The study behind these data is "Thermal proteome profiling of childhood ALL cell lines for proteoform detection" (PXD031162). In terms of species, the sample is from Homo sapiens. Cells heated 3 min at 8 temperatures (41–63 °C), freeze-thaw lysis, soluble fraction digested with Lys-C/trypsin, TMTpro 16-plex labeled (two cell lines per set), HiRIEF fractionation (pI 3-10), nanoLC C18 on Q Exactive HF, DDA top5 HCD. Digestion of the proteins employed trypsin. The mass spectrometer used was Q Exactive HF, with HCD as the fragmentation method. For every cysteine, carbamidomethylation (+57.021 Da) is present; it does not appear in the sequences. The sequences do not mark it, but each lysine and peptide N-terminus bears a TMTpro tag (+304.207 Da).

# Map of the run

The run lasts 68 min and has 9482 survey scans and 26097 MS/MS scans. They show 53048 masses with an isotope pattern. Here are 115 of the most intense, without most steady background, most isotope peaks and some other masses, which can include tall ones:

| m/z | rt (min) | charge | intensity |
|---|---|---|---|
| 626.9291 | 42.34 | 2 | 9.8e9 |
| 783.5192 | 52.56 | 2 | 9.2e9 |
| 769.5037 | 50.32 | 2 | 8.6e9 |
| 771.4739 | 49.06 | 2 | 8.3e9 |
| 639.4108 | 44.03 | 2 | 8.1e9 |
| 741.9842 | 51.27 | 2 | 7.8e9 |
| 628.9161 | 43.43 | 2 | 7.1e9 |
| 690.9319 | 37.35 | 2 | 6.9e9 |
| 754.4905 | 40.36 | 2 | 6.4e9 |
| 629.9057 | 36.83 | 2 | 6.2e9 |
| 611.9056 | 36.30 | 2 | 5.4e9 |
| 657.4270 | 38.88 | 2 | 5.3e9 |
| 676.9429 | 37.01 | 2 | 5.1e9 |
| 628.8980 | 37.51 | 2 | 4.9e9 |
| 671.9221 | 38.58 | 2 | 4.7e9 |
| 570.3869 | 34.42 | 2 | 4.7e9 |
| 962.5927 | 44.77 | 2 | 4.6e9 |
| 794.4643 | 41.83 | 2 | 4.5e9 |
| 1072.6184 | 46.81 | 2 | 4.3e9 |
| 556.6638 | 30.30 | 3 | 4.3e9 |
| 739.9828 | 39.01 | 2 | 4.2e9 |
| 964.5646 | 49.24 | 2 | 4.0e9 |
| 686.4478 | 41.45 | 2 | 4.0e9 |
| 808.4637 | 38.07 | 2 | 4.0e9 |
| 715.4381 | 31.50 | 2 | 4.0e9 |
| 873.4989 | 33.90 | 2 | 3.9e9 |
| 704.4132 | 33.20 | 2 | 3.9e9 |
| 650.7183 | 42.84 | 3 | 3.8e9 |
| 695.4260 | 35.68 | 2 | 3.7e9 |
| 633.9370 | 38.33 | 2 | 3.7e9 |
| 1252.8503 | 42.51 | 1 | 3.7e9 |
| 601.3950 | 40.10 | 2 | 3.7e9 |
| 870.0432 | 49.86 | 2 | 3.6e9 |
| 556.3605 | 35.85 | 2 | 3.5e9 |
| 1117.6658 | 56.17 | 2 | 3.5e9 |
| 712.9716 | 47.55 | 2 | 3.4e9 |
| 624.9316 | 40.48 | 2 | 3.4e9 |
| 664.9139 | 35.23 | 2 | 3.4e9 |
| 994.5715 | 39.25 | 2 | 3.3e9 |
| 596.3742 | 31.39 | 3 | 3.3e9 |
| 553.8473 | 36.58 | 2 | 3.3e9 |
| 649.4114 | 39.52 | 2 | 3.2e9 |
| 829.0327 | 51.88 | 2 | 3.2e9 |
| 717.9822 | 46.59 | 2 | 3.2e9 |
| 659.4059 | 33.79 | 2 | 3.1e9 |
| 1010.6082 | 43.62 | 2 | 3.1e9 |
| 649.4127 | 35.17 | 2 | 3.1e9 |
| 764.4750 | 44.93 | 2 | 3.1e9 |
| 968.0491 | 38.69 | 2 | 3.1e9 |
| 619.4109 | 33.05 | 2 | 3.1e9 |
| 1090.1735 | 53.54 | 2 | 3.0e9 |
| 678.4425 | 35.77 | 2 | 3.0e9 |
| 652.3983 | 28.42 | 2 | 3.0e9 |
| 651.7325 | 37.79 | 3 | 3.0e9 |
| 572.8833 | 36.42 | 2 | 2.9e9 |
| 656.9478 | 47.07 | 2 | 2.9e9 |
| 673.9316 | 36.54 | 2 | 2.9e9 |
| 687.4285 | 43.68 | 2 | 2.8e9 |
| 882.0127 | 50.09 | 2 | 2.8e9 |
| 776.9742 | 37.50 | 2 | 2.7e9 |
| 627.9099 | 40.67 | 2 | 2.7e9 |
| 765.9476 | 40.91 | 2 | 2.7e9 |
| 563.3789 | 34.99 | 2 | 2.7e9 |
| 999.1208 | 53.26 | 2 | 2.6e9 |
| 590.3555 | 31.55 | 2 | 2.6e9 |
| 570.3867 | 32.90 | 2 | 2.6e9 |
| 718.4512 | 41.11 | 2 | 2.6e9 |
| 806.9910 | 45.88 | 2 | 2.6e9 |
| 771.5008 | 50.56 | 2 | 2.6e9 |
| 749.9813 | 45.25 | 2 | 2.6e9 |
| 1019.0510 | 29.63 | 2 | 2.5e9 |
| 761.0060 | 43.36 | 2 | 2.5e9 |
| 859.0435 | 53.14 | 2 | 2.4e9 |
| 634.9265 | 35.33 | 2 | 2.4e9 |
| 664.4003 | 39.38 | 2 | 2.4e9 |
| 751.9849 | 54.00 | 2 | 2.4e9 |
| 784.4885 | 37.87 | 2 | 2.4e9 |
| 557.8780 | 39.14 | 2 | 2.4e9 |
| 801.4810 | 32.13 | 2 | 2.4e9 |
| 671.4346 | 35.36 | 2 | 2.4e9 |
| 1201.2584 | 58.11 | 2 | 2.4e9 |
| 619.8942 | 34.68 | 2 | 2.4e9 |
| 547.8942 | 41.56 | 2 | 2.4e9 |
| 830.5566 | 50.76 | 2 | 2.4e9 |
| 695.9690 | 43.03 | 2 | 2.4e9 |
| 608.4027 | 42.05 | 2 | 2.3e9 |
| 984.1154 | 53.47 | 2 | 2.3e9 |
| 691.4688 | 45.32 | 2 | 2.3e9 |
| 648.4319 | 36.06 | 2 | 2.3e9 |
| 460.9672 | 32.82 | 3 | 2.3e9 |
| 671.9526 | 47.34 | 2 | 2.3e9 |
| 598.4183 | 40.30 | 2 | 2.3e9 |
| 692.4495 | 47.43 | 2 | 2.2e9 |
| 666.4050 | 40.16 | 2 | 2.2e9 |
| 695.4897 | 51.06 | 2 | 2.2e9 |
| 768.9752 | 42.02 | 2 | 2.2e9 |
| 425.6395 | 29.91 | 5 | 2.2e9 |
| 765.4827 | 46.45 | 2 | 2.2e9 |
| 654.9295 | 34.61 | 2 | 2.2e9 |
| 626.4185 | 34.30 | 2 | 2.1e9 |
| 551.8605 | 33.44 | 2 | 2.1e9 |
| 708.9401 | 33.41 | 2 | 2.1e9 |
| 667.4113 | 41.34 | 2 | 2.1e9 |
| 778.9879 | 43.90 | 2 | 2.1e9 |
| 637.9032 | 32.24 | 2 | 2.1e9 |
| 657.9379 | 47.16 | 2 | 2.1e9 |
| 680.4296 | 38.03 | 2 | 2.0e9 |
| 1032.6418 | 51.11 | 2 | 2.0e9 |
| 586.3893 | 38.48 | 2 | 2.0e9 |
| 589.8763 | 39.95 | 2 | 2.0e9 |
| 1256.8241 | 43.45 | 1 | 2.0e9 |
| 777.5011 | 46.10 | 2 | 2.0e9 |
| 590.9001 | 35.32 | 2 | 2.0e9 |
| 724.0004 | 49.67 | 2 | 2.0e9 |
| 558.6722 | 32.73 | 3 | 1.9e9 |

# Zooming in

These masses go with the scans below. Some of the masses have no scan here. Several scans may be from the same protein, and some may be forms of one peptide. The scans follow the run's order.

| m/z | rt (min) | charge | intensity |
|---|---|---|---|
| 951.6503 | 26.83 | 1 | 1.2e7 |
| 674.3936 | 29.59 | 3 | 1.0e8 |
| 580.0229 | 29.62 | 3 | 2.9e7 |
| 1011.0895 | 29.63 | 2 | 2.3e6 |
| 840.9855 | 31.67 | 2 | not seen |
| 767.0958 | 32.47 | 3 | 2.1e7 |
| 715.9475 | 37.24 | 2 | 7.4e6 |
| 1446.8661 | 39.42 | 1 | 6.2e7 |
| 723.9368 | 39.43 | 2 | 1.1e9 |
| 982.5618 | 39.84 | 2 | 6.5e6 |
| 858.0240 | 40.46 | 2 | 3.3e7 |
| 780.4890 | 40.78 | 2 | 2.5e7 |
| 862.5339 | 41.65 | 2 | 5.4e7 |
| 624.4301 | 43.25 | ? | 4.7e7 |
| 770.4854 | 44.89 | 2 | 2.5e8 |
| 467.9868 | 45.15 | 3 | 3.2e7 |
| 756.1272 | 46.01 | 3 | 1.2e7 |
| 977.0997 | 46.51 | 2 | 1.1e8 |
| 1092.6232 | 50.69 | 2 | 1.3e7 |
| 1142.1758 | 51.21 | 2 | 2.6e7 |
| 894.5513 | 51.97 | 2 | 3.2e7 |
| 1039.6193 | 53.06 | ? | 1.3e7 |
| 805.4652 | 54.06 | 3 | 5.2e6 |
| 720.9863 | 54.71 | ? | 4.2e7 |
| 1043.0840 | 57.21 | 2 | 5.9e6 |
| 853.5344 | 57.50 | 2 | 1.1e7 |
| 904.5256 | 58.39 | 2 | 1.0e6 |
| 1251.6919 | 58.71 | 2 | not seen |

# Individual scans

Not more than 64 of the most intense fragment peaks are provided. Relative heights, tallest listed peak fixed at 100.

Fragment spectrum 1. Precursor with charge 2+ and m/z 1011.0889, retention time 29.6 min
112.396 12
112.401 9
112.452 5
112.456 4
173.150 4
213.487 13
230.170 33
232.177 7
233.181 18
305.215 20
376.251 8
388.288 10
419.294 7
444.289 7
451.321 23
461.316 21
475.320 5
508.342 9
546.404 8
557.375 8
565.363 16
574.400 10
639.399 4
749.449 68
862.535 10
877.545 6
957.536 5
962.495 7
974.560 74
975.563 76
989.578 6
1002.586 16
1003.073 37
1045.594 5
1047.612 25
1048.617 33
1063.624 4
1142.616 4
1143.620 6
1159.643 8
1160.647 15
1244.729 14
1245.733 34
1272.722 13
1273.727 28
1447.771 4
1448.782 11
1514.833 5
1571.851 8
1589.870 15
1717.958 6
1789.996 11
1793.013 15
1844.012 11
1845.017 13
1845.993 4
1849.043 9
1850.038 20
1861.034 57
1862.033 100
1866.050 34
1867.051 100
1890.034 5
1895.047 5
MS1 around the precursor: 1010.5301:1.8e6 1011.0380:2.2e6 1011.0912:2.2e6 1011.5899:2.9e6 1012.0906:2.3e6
Candidate peptides:
1. RIPSTDANLPSGGK	0.99
From: Ras-related protein Rab-22A (RAB22A, Q9UL26)
Peak annotations:
305.215 cleaved tag
451.321 y1
461.316 b1
508.342 y2
546.404 a2
557.375 b2-17
565.363 y3
574.400 b2
749.449 y5
862.535 y6
957.536 b6-17
974.560 b6
975.563 b6 13C
1045.594 b7
1047.612 y8
1048.617 y8 13C
1142.616 b8-17
1159.643 b8
1244.729 a9
1272.722 b9
1447.771 y12

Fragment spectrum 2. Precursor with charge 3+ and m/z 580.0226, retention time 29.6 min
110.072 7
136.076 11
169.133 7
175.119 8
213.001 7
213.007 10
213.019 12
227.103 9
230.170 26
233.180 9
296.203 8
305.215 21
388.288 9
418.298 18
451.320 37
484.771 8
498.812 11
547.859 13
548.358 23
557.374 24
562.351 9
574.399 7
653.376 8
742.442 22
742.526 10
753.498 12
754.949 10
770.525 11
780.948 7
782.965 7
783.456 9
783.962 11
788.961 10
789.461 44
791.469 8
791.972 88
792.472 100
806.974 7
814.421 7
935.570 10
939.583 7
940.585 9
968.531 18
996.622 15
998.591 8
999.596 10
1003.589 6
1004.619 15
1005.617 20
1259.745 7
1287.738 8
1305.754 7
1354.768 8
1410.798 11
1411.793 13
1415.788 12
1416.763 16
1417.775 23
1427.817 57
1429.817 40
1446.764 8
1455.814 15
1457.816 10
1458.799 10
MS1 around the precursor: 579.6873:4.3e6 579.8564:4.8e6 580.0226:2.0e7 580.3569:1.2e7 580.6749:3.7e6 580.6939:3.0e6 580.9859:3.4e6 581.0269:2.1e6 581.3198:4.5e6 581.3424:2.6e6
Candidate peptides:
1. IRPVPEYQK	0.98
From: Alkyldihydroxyacetonephosphate synthase, peroxisomal (AGPS, O00116)
Peak annotations:
136.076 imm Y
305.215 cleaved tag
418.298 b1
451.320 y1
484.771 y5^2
498.812 b6^2
557.374 b2-17
562.351 y2-17
574.399 b2
742.442 y3
742.526 a4
753.498 b4-17
770.525 b4
968.531 y5
996.622 b6
1259.745 a8
1287.738 b8

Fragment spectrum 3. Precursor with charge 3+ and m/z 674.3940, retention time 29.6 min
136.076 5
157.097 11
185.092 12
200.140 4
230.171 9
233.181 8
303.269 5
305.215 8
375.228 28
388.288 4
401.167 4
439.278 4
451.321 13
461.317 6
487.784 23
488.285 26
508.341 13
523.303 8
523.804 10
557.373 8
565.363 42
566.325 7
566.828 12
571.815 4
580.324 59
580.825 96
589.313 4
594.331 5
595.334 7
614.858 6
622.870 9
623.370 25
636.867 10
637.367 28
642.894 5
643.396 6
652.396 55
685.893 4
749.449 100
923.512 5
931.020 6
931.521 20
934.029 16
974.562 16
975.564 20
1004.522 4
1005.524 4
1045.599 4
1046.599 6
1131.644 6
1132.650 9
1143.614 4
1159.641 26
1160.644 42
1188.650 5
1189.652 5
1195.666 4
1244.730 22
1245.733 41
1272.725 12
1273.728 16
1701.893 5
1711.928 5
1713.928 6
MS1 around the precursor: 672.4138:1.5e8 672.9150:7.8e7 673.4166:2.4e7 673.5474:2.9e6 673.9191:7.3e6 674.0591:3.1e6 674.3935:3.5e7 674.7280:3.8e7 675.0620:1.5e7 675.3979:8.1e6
The same neutral mass as scan 1, at another charge and at about the same time. The peaks in common include that scan's b6, b7, b8, b9, y1, y2, y3 and y5.
Candidate peptides:
1. RIPSTDANLPSGGK	0.99
From: Ras-related protein Rab-22A (RAB22A, Q9UL26)
Peak annotations:
157.097 int. PS-28
185.092 int. PS
305.215 cleaved tag
375.228 y5^2
401.167 int. PSTD
451.321 y1
461.317 b1
487.784 b6^2
488.285 b6^2 13C
508.341 y2
523.303 b7^2
557.373 b2-17
565.363 y3
571.815 b8-17^2
580.324 b8^2
636.867 b9^2
652.396 y4
749.449 y5
974.562 b6
975.564 b6 13C
1045.599 b7
1131.644 a8
1159.641 b8
1244.730 a9
1272.725 b9
1273.728 b9 13C

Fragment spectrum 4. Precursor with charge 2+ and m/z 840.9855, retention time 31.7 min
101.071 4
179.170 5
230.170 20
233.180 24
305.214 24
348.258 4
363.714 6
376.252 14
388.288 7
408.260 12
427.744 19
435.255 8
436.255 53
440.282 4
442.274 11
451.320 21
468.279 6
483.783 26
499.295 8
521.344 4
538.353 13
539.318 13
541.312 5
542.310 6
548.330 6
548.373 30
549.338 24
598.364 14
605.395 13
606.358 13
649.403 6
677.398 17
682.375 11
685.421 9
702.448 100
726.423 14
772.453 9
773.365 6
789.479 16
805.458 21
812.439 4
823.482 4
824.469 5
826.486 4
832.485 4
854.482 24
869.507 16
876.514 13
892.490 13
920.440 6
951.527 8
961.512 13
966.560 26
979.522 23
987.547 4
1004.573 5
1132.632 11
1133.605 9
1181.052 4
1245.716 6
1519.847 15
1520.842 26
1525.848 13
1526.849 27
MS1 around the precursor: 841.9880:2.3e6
Candidate peptides:
1. MIGAQSSPGPK	0.99
From: Triple functional domain protein (TRIO, O75962)
Peak annotations:
101.071 imm Q
305.214 cleaved tag
408.260 a1
436.255 b1
451.320 y1
521.344 a2
548.373 y2
549.338 b2
605.395 y3
606.358 b3
649.403 a4
677.398 b4
685.421 y4-17
702.448 y4
772.453 y5-17
789.479 y5
805.458 b5
876.514 y6
892.490 b6
951.527 a7
961.512 b7-18
979.522 b7
987.547 y7-17
1004.573 y7
1132.632 y9
1133.605 b9
1245.716 y10

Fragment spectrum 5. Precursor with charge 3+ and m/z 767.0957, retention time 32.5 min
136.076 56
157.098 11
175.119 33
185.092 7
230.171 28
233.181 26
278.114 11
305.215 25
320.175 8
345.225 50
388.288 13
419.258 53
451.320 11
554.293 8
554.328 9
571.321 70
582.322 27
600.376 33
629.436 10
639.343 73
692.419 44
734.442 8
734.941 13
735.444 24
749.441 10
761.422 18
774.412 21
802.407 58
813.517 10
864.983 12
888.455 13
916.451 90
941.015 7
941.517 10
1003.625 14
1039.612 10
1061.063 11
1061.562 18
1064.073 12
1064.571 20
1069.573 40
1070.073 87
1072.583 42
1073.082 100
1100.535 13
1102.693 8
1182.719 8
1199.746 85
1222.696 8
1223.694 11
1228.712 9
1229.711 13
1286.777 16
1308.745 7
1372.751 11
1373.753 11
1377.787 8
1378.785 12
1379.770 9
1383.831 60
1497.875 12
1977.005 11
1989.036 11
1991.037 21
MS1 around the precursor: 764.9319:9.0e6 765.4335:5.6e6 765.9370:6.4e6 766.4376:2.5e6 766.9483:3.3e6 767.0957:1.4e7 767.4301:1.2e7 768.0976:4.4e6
Candidate peptides:
1. NYGYNPSPVKPEGLR	0.99
From: Histone-lysine N-methyltransferase SETDB1 (SETDB1, Q15047)
Peak annotations:
136.076 imm Y
157.098 int. PS-28
175.119 y1
185.092 int. PS
278.114 int. YN
305.215 cleaved tag
345.225 y3
419.258 b1
554.293 y5-17
554.328 a2
571.321 y5
582.322 b2
600.376 y8^2
629.436 int. PVK
639.343 b3
692.419 y10^2
749.441 y11^2
761.422 parent-17^3
774.412 a4
802.407 b4
813.517 int. PSPVK
864.983 b10^2
888.455 a5
916.451 b5
941.015 y14^2
941.517 y14^2 13C
1003.625 y6
1100.535 b7
1102.693 y7
1182.719 y8-17
1199.746 y8
1286.777 y9
1383.831 y10
1497.875 y11

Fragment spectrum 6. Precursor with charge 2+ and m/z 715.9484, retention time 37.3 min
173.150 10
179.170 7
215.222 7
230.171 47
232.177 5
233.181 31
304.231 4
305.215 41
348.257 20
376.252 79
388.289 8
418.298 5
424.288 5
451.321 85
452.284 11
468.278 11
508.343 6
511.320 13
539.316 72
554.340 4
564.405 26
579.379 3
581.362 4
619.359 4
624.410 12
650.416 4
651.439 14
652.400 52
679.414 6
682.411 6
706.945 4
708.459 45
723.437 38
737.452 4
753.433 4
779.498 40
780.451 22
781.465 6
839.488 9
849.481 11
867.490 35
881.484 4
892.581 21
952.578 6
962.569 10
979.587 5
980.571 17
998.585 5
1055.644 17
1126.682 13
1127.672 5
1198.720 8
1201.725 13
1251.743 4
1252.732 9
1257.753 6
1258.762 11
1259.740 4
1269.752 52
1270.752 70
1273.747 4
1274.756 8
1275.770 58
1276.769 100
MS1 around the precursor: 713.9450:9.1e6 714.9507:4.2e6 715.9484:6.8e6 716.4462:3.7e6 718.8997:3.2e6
Candidate peptides:
1. AYLAGSIK	0.99
From: DENN domain-containing protein 10 (DENND10, Q8TCE6)
Peak annotations:
305.215 cleaved tag
348.257 a1
376.252 b1
451.321 y1
511.320 a2
539.316 b2
564.405 y2
624.410 a3
651.439 y3
652.400 b3
706.945 parent-18^2
708.459 y4
723.437 b4
779.498 y5
849.481 b6-18
867.490 b6
892.581 y6
952.578 a7
962.569 b7-18
980.571 b7
1055.644 y7

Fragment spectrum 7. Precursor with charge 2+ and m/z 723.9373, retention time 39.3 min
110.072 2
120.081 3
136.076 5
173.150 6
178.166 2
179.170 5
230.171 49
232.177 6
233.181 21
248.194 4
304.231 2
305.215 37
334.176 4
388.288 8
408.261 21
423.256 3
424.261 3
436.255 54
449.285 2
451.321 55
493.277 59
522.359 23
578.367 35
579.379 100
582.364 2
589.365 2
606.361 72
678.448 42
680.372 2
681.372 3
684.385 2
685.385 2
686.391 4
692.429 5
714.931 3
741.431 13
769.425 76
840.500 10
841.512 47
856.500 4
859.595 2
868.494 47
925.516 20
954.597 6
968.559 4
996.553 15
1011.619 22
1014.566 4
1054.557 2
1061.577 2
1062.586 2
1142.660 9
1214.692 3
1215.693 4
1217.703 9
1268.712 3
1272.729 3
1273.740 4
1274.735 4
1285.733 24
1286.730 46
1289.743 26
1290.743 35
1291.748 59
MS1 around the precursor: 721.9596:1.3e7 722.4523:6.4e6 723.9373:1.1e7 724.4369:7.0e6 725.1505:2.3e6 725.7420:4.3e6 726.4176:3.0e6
Candidate peptides:
1. MGIYVGAK	0.99
From: ATP-dependent 6-phosphofructokinase, liver type (PFKL, P17858) (or a close relative)
Peak annotations:
136.076 imm Y
305.215 cleaved tag
334.176 int. GIY
408.261 a1
436.255 b1
451.321 y1
493.277 b2
522.359 y2
578.367 a3
579.379 y3
606.361 b3
678.448 y4
714.931 parent-18^2
741.431 a4
769.425 b4
840.500 a5
841.512 y5
868.494 b5
925.516 b6
954.597 y6
968.559 a7
996.553 b7
1011.619 y7

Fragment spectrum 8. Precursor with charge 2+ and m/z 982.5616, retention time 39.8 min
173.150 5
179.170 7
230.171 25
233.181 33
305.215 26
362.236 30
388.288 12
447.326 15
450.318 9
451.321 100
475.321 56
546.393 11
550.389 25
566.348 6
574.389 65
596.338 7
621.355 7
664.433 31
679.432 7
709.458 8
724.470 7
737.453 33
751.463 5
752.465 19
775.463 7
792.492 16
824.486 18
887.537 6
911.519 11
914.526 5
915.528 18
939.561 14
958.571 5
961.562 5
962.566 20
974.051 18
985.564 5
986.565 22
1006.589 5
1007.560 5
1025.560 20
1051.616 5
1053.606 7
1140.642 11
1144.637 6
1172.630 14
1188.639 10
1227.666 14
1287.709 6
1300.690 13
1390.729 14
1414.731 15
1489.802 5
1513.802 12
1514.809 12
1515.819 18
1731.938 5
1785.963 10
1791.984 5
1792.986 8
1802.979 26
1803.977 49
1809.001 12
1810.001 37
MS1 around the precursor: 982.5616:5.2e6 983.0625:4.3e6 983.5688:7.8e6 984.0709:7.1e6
Candidate peptides:
1. GLVYSSNFQNVK	0.99
From: 28S rRNA (cytosine-C(5))-methyltransferase (NSUN5, Q96P11)
Peak annotations:
305.215 cleaved tag
362.236 b1
447.326 a2
451.321 y1
475.321 b2
546.393 a3
550.389 y2
574.389 b3
664.433 y3
709.458 a4
737.453 b4
775.463 y4-17
792.492 y4
824.486 b5
911.519 b6
939.561 y5
974.051 parent-17^2
1007.560 b7-18
1025.560 b7
1053.606 y6
1140.642 y7
1144.637 a8
1172.630 b8
1227.666 y8
1300.690 b9
1390.729 y9
1414.731 b10
1489.802 y10
1513.802 b11
1514.809 b11 13C
1515.819 b11 13C2

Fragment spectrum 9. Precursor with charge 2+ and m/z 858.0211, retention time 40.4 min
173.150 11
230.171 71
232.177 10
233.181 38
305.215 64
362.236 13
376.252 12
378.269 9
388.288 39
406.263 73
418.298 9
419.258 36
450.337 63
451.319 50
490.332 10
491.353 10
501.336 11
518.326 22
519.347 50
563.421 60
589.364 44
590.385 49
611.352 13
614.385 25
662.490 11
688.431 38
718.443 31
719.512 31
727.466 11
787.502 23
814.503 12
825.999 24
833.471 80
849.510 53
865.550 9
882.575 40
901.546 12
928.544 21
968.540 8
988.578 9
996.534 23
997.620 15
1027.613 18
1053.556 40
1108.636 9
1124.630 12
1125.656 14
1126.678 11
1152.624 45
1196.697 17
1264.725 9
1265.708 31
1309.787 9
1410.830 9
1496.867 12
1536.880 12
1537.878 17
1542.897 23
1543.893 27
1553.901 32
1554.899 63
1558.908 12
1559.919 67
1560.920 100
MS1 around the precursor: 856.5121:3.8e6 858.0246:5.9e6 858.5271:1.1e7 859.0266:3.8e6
Candidate peptides:
1. NVAVVNSLYK	0.99
From: Conserved oligomeric Golgi complex subunit 5 (COG5, Q9UP83)
Peak annotations:
305.215 cleaved tag
419.258 b1
451.319 y1
490.332 a2
518.326 b2
589.364 b3
614.385 y2
688.431 b4
727.466 y3
787.502 b5
814.503 y4
849.510 parent-17^2
901.546 b6
928.544 y5
988.578 b7
1027.613 y6
1126.678 y7
1264.725 b9

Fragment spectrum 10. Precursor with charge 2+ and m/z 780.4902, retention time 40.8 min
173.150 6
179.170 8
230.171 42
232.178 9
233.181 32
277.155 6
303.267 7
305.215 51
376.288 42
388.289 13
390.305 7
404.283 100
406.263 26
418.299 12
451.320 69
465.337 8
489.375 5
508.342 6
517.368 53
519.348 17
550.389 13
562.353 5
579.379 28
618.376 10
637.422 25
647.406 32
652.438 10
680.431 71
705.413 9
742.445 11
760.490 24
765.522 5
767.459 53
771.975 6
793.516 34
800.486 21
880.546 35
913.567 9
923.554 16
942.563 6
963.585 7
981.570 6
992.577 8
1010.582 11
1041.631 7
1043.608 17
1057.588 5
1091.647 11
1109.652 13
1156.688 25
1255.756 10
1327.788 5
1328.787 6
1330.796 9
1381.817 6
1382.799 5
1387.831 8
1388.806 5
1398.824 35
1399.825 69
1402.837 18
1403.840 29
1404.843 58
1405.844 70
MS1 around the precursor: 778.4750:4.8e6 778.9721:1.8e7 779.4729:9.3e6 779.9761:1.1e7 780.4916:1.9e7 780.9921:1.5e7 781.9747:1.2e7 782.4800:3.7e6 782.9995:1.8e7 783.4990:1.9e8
Candidate peptides:
1. TIQLYSVK	0.99
From: Conserved oligomeric Golgi complex subunit 5 (COG5, Q9UP83)
Peak annotations:
305.215 cleaved tag
406.263 b1
451.320 y1
519.348 b2
550.389 y2
637.422 y3
647.406 b3
760.490 b4
771.975 parent-17^2
800.486 y4
913.567 y5
923.554 b5
992.577 b6-18
1010.582 b6
1041.631 y6
1091.647 b7-18
1109.652 b7

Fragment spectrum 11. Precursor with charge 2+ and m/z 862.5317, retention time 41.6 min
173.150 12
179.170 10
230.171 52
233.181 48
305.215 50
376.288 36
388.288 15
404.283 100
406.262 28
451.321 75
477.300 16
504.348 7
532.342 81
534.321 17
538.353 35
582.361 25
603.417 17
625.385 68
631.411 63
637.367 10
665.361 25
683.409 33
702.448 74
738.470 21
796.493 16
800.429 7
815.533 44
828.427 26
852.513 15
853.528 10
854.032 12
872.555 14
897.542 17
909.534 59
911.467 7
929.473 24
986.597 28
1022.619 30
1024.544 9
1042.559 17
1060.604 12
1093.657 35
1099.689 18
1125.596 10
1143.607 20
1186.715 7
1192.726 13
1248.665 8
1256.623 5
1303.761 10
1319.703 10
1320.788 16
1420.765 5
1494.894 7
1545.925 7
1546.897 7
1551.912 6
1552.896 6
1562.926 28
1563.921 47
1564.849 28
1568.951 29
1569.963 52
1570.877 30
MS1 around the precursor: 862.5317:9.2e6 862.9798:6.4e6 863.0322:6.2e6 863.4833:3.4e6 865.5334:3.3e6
Candidate peptides:
1. VQVALGNISSK	0.99
From: Dynactin subunit 3 (DCTN3, O75935)
Peak annotations:
305.215 cleaved tag
376.288 a1
404.283 b1
451.321 y1
504.348 a2
532.342 b2
538.353 y2
603.417 a3
625.385 y3
631.411 b3
702.448 b4
738.470 y4
815.533 b5
852.513 y5
853.528 parent-18^2
854.032 parent-18^2 13C
872.555 b6
909.534 y6
986.597 b7
1022.619 y7
1093.657 y8
1099.689 b8
1186.715 b9
1192.726 y9
1303.761 y10-17
1320.788 y10

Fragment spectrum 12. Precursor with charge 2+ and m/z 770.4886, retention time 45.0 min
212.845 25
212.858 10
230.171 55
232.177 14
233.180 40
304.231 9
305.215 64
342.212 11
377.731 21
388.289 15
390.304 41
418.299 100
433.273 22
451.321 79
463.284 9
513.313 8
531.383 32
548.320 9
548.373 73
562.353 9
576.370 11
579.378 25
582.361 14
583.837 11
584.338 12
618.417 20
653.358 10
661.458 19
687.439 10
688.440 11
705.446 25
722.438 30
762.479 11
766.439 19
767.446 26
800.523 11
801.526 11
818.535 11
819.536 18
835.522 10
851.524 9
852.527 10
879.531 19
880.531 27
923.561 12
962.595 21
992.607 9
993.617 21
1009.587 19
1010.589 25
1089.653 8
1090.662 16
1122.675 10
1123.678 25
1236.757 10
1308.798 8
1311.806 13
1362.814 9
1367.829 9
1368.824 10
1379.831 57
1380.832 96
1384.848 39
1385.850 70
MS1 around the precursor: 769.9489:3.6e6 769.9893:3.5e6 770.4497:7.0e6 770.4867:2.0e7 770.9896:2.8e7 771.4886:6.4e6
Candidate peptides:
1. IISSIE[+14.0157]QK	0.90
From: 14-3-3 protein epsilon (YWHAE, P62258)
Peak annotations:
305.215 cleaved tag
390.304 a1
418.299 b1
451.321 y1
531.383 b2
562.353 y2-17
579.378 y2
618.417 b3
687.439 b4-18
705.446 b4
722.438 y3
800.523 b5-18
801.526 b5-18 13C
818.535 b5
835.522 y4
1009.587 y6
1089.653 b7
1122.675 y7

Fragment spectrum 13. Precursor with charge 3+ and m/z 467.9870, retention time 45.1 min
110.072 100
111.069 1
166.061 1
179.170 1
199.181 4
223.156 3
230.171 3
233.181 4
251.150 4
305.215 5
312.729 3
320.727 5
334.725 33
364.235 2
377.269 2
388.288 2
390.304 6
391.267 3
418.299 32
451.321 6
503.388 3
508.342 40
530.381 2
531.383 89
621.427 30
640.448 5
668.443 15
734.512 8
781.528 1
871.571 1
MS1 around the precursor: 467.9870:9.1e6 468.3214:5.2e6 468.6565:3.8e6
Candidate peptides:
1. ILHLLGK	0.99
From: Coatomer subunit gamma-2 (COPG2, Q9UBF2) (or a close relative)
Peak annotations:
110.072 imm H
223.156 int. LH-28
251.150 int. LH
305.215 cleaved tag
334.725 b3^2
364.235 int. LHL
390.304 a1
391.267 b4^2
418.299 b1
451.321 y1
503.388 a2
508.342 y2
531.383 b2
621.427 y3
640.448 a3
668.443 b3
734.512 y4
781.528 b4
871.571 y5

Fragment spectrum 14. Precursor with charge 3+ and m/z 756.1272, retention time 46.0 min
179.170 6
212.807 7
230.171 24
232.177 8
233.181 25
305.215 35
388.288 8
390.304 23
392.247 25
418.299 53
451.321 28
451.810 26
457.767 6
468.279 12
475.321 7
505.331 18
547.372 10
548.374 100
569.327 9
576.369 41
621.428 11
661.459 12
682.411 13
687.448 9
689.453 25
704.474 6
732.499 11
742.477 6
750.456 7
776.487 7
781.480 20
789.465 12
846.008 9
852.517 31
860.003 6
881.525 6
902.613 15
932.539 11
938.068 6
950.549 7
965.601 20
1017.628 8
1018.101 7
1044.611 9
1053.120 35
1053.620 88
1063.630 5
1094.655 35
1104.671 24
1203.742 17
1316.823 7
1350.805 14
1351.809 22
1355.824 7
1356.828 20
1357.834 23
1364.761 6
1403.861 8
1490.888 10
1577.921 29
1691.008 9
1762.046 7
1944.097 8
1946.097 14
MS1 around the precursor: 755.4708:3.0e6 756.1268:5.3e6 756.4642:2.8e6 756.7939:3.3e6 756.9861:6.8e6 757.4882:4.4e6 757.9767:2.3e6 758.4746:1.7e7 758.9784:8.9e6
Candidate peptides:
1. SLAISSSLVSDVVRPK	0.99
From: Muscular LMNA-interacting protein (MLIP, Q5VWP3)
Peak annotations:
305.215 cleaved tag
392.247 b1
451.321 y1
451.810 y5^2
505.331 b2
548.374 y2
576.369 b3
661.459 a4
687.448 y3-17
689.453 b4
704.474 y3
750.456 parent-17^3
776.487 b5
789.465 y12^2
846.008 y13^2
860.003 b14^2
881.525 y14^2
902.613 y5
932.539 b7-18
938.068 y15^2
950.549 b7
1063.630 b8
1104.671 y7
1203.742 y8
1316.823 y9
1364.761 b11
1403.861 y10
1490.888 y11
1577.921 y12
1691.008 y13
1762.046 y14

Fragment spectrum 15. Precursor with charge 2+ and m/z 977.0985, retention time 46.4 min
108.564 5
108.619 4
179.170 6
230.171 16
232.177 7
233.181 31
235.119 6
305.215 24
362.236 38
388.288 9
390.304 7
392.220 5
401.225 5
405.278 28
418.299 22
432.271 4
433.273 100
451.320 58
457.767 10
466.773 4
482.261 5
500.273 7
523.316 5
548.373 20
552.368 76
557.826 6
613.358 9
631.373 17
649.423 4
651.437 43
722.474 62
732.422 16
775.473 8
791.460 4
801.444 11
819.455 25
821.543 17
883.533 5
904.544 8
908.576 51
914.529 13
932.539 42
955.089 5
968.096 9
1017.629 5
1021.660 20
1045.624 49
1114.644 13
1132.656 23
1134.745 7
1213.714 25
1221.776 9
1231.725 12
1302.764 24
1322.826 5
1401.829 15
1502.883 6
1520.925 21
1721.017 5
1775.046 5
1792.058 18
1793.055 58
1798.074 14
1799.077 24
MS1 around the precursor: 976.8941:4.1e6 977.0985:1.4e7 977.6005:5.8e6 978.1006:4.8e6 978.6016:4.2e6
Candidate peptides:
1. GAPTTSLISVAVTK	0.99
From: Alpha-aminoadipic semialdehyde dehydrogenase (ALDH7A1, P49419)
Peak annotations:
305.215 cleaved tag
362.236 b1
405.278 a2
433.273 b2
451.320 y1
500.273 int. PTTSL
552.368 y2
613.358 b4-18
631.373 b4
651.437 y3
722.474 y4
732.422 b5
791.460 a6
801.444 b6-18
819.455 b6
821.543 y5
904.544 a7
908.576 y6
914.529 b7-18
932.539 b7
968.096 parent-18^2
1017.629 a8
1021.660 y7
1045.624 b8
1114.644 b9-18
1132.656 b9
1134.745 y8
1213.714 b10-18
1221.776 y9
1231.725 b10
1302.764 b11
1322.826 y10
1401.829 b12
1502.883 b13
1520.925 y12

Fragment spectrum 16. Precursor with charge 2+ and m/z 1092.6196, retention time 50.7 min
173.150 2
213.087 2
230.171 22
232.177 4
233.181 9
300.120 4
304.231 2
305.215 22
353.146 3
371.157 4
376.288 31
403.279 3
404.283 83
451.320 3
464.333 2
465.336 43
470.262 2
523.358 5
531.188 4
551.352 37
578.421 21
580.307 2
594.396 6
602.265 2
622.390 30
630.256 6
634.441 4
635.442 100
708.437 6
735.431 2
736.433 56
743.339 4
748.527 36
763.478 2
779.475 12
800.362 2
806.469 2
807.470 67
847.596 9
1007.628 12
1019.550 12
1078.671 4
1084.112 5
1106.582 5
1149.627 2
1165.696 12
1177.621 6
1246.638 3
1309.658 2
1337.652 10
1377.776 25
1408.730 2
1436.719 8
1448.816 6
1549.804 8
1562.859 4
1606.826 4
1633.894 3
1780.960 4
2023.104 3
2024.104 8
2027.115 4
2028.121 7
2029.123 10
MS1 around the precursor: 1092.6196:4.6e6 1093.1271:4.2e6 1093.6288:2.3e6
Candidate peptides: no confident match

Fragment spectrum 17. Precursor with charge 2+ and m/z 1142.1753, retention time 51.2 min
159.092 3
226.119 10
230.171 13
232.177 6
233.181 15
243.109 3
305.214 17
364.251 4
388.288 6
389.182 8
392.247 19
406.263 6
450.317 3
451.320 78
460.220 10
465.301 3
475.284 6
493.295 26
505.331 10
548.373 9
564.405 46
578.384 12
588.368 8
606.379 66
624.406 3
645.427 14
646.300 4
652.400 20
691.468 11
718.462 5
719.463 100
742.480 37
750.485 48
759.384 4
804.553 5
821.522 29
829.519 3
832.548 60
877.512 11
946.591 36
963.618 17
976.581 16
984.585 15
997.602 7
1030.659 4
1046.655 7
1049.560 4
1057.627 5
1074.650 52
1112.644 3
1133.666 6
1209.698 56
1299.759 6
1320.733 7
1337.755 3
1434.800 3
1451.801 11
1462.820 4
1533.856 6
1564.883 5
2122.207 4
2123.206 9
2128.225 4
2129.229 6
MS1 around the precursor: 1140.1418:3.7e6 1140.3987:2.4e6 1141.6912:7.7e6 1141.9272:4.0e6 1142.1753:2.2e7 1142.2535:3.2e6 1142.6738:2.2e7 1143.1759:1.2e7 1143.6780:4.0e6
Candidate peptides:
1. STLLINQPQYAWLK	0.99
From: Alpha-aminoadipic semialdehyde dehydrogenase (ALDH7A1, P49419)
Peak annotations:
159.092 imm W
226.119 int. QP
243.109 int. NQ
305.214 cleaved tag
364.251 a1
389.182 int. PQY
392.247 b1
451.320 y1
460.220 int. PQYA
465.301 a2
475.284 b2-18
493.295 b2
564.405 y2
578.384 a3
588.368 b3-18
606.379 b3
646.300 int. PQYAW
691.468 a4
719.463 b4
750.485 y3
759.384 int. PQYAWL
804.553 a5
821.522 y4
832.548 b5
946.591 b6
984.585 y5
1046.655 a7
1057.627 b7-17
1074.650 b7
1112.644 y6
1133.666 parent-17^2
1209.698 y7
1299.759 b9
1320.733 y8-17
1337.755 y8
1451.801 y9
1462.820 b10
1533.856 b11
1564.883 y10

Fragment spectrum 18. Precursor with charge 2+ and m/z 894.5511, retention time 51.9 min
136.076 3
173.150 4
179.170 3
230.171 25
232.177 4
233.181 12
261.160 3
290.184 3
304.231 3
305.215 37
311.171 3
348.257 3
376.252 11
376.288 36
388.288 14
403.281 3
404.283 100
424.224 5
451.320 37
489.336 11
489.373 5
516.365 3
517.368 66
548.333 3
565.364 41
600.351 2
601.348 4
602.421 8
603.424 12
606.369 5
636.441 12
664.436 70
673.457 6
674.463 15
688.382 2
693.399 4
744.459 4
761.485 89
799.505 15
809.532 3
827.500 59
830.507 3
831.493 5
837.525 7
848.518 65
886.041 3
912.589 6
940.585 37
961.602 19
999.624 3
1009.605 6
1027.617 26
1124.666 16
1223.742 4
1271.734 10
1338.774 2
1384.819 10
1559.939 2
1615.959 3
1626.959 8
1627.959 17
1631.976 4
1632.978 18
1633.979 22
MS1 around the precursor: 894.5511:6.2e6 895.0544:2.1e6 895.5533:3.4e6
Candidate peptides:
1. VLFYISPVNK	0.99
From: Late secretory pathway protein AVL9 homolog (AVL9, Q8NBF6)
Peak annotations:
136.076 imm Y
261.160 int. LF
305.215 cleaved tag
311.171 int. PVN
376.288 a1
404.283 b1
424.224 int. LFY
451.320 y1
489.373 a2
517.368 b2
548.333 y2-17
565.364 y2
636.441 a3
664.436 b3
744.459 y4-17
761.485 y4
799.505 a4
827.500 b4
830.507 y5-18
831.493 y5-17
848.518 y5
886.041 parent-17^2
912.589 a5
940.585 b5
961.602 y6
999.624 a6
1009.605 b6-18
1027.617 b6
1124.666 b7
1223.742 b8
1271.734 y8
1384.819 y9

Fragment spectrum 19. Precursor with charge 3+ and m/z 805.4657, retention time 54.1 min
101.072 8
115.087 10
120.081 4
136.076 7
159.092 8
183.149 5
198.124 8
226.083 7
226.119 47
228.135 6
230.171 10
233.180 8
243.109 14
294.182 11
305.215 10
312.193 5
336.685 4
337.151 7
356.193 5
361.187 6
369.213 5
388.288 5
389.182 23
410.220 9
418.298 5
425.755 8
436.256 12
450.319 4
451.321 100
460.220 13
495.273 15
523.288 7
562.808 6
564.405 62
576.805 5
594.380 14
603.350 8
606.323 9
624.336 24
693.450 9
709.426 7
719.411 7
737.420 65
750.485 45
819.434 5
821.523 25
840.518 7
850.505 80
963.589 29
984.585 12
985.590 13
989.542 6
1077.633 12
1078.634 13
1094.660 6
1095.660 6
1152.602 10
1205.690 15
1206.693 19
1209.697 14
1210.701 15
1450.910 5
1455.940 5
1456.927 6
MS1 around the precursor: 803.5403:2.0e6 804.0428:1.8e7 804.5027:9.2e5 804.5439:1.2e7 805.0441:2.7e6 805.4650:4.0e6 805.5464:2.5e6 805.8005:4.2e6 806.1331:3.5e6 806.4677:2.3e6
Compared with scan 17, the neutral mass is about 131.04 Da heavier. Recurring here: that scan's y1, y2, y3, y4, y5 and y7. Shifted by that mass: that scan's b1 to 523.288 (b2 here), b2 to 624.336 (b3 here), b3 to 737.420 (b4 here), b4 to 850.505 (b5 here), b5 to 963.589 (b6 here).
Candidate peptides:
1. MSTLLINQPQYAWLK	0.99
From: Alpha-aminoadipic semialdehyde dehydrogenase (ALDH7A1, P49419)
Peak annotations:
101.072 imm Q
136.076 imm Y
159.092 imm W
198.124 int. QP-28
226.119 int. QP
228.135 int. IN
243.109 int. NQ
305.215 cleaved tag
356.193 int. INQ
389.182 int. PQY
436.256 b1
451.321 y1
460.220 int. PQYA
523.288 b2
564.405 y2
606.323 b3-18
624.336 b3
709.426 a4
719.411 b4-18
737.420 b4
750.485 y3
821.523 y4
850.505 b5
963.589 b6
984.585 y5
985.590 y5 13C
1077.633 b7
1078.634 b7 13C
1205.690 b8
1206.693 b8 13C
1209.697 y7
1210.701 y7 13C

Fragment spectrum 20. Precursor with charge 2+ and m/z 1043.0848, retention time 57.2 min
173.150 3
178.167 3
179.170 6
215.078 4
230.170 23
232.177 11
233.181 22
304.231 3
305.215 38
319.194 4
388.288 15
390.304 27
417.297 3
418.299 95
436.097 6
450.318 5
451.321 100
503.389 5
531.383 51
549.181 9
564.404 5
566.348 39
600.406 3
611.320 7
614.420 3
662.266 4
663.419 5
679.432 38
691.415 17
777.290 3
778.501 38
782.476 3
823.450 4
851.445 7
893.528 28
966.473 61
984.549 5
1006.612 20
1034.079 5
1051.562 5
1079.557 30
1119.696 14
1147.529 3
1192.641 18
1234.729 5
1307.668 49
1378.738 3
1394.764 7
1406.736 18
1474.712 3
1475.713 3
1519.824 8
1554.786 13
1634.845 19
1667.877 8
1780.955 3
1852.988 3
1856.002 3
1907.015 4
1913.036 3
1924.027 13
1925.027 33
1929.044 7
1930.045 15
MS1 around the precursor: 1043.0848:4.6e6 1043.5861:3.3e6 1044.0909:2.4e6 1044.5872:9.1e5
Candidate peptides:
1. LICCDILDVLDK	0.99
From: 14-3-3 protein epsilon (YWHAE, P62258)
Peak annotations:
305.215 cleaved tag
390.304 a1
418.299 b1
436.097 int. CCD
451.321 y1
503.389 a2
531.383 b2
549.181 int. ICCD
566.348 y2
663.419 a3
679.432 y3
691.415 b3
778.501 y4
823.450 a4
851.445 b4
893.528 y5
966.473 b5
1006.612 y6
1034.079 parent-18^2
1051.562 a6
1079.557 b6
1119.696 y7
1192.641 b7
1234.729 y8
1307.668 b8
1378.738 a9
1394.764 y9
1406.736 b9
1519.824 b10
1554.786 y10
1634.845 b11
1667.877 y11

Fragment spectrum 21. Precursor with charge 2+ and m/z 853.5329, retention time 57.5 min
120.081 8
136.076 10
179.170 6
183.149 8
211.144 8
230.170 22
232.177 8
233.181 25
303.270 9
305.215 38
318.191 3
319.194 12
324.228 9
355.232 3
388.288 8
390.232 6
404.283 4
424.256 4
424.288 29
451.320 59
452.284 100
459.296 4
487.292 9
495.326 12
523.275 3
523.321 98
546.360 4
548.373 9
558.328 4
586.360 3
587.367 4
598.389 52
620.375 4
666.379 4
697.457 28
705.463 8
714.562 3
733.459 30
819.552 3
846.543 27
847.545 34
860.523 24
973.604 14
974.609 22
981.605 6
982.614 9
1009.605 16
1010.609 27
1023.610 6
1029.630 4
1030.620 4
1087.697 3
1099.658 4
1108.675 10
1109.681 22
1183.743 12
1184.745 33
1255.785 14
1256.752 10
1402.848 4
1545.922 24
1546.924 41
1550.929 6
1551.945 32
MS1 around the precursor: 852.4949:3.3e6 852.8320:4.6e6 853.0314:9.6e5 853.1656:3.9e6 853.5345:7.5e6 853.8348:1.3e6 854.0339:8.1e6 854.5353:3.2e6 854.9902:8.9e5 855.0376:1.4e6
Candidate peptides:
1. FAPILYVFK	0.99
From: Alpha-aminoadipic semialdehyde dehydrogenase (ALDH7A1, P49419)
Peak annotations:
120.081 imm F
136.076 imm Y
183.149 int. PI-28
211.144 int. PI
305.215 cleaved tag
324.228 int. PIL
424.288 a1
451.320 y1
452.284 b1
487.292 int. PILY
495.326 a2
523.321 b2
586.360 int. PILYV
598.389 y2
620.375 b3
697.457 y3
705.463 a4
733.459 b4
846.543 b5
860.523 y4
973.604 y5
981.605 a6
1009.605 b6
1108.675 b7
1183.743 y7

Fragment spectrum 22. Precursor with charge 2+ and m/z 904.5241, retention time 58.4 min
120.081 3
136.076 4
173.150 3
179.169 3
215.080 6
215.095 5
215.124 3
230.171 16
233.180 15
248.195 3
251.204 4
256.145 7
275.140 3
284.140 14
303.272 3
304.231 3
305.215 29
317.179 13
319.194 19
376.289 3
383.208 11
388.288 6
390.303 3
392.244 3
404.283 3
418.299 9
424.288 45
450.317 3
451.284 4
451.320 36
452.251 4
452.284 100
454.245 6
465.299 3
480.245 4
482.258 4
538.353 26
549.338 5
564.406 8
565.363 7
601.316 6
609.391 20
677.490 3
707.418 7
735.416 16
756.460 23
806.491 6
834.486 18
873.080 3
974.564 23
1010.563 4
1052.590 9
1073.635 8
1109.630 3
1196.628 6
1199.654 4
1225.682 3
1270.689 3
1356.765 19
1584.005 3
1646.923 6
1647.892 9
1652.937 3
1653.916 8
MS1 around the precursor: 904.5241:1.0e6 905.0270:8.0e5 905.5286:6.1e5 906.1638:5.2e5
Candidate peptides:
1. FPWVAFFASK	0.99
From: Histone-lysine N-methyltransferase SETDB1 (SETDB1, Q15047)
Peak annotations:
120.081 imm F
256.145 int. PW-28
284.140 int. PW
305.215 cleaved tag
383.208 int. PWV
424.288 a1
451.320 y1
452.284 b1
454.245 int. PWVA
538.353 y2
549.338 b2
601.316 int. PWVAF
609.391 y3
707.418 a3
735.416 b3
756.460 y4
806.491 a4
834.486 b4
974.564 y6
1052.590 b6
1073.635 y7
1199.654 b7
1270.689 b8
1356.765 y9

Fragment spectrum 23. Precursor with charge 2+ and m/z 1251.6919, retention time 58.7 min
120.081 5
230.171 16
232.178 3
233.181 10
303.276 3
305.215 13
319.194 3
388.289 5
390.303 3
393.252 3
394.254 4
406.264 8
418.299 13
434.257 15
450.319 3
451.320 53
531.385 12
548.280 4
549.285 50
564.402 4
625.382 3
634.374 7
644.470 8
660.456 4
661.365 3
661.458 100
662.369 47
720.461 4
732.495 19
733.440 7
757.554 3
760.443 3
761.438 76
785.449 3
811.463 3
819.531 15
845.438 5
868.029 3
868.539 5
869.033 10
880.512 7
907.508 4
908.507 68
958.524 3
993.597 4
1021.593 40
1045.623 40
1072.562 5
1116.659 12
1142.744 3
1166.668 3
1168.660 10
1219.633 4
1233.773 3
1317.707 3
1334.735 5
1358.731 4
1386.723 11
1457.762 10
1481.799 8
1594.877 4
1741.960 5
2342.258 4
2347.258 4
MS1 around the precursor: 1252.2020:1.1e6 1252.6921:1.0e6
Candidate peptides:
1. EDLVFIFW[+31.9898]APESAPLK	0.90
From: Cofilin-1 (CFL1, P23528) (or a close relative)
Peak annotations:
120.081 imm F
305.215 cleaved tag
406.264 a1
434.257 b1
451.320 y1
549.285 b2
564.402 y2
634.374 a3
661.458 y3
662.369 b3
732.495 y4
733.440 a4
761.438 b4
819.531 y5
880.512 a5
908.507 b5
993.597 a6
1021.593 b6
1045.623 y7
1116.659 y8
1168.660 b7
1317.707 y9-17
1334.735 y9
1358.731 a8
1386.723 b8
1457.762 b9
1481.799 y10
1594.877 y11
1741.960 y12

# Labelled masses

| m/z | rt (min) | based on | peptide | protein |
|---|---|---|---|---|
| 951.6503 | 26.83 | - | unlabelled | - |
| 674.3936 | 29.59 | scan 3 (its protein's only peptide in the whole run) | RIPSTDANLPSGGK | RAB22A (rests on one peptide) |
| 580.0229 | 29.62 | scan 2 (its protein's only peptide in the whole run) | IRPVPEYQK | AGPS (rests on one peptide) |
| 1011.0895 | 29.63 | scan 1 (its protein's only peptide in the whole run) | RIPSTDANLPSGGK | RAB22A (rests on one peptide) |
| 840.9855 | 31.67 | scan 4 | MIGAQSSPGPK | TRIO |
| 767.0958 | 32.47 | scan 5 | NYGYNPSPVKPEGLR | SETDB1 |
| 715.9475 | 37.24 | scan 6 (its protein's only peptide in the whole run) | AYLAGSIK | DENND10 (rests on one peptide) |
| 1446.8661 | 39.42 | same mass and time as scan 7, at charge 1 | MGIYVGAK | PFKL (or a close relative) |
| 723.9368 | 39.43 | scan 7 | MGIYVGAK | PFKL (or a close relative) |
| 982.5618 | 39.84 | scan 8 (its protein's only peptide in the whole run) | GLVYSSNFQNVK | NSUN5 (rests on one peptide) |
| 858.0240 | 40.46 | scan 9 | NVAVVNSLYK | COG5 |
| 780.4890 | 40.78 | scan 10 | TIQLYSVK | COG5 |
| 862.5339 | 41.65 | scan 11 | VQVALGNISSK | DCTN3 |
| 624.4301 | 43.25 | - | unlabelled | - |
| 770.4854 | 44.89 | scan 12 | IISSIE[+14.0157]QK | YWHAE |
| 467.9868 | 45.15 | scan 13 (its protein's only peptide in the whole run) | ILHLLGK | COPG2 (or a close relative) (rests on one peptide) |
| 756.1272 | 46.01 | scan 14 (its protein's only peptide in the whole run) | SLAISSSLVSDVVRPK | MLIP (rests on one peptide) |
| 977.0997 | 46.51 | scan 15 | GAPTTSLISVAVTK | ALDH7A1 |
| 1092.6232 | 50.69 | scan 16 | unlabelled | - |
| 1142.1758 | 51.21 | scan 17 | STLLINQPQYAWLK | ALDH7A1 |
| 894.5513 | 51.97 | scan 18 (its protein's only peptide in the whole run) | VLFYISPVNK | AVL9 (rests on one peptide) |
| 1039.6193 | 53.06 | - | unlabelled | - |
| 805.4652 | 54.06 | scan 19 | MSTLLINQPQYAWLK | ALDH7A1 |
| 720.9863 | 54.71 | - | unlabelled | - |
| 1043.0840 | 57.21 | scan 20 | LICCDILDVLDK | YWHAE |
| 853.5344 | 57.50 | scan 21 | FAPILYVFK | ALDH7A1 |
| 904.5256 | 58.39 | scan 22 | FPWVAFFASK | SETDB1 |
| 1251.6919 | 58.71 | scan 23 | EDLVFIFW[+31.9898]APESAPLK | CFL1 (or a close relative) |

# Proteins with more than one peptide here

- Scans 5 and 22: 2 peptides of Histone-lysine N-methyltransferase SETDB1 (SETDB1, Q15047). These scans cover residues 1060-1074 and 1244-1253 of its 1291 residues.
- Scans 9 and 10: 2 peptides of Conserved oligomeric Golgi complex subunit 5 (COG5, Q9UP83). These scans cover residues 545-552 and 577-586 of its 860 residues.
- Scans 12 and 20: 2 peptides of 14-3-3 protein epsilon (YWHAE, P62258). These scans cover residues 62-69 and 95-106 of its 255 residues.
- Scans 15, 17, 19 and 21: 4 peptides of Alpha-aminoadipic semialdehyde dehydrogenase (ALDH7A1, P49419). These scans cover residues 29-43, 219-232 and 429-437 of its 539 residues.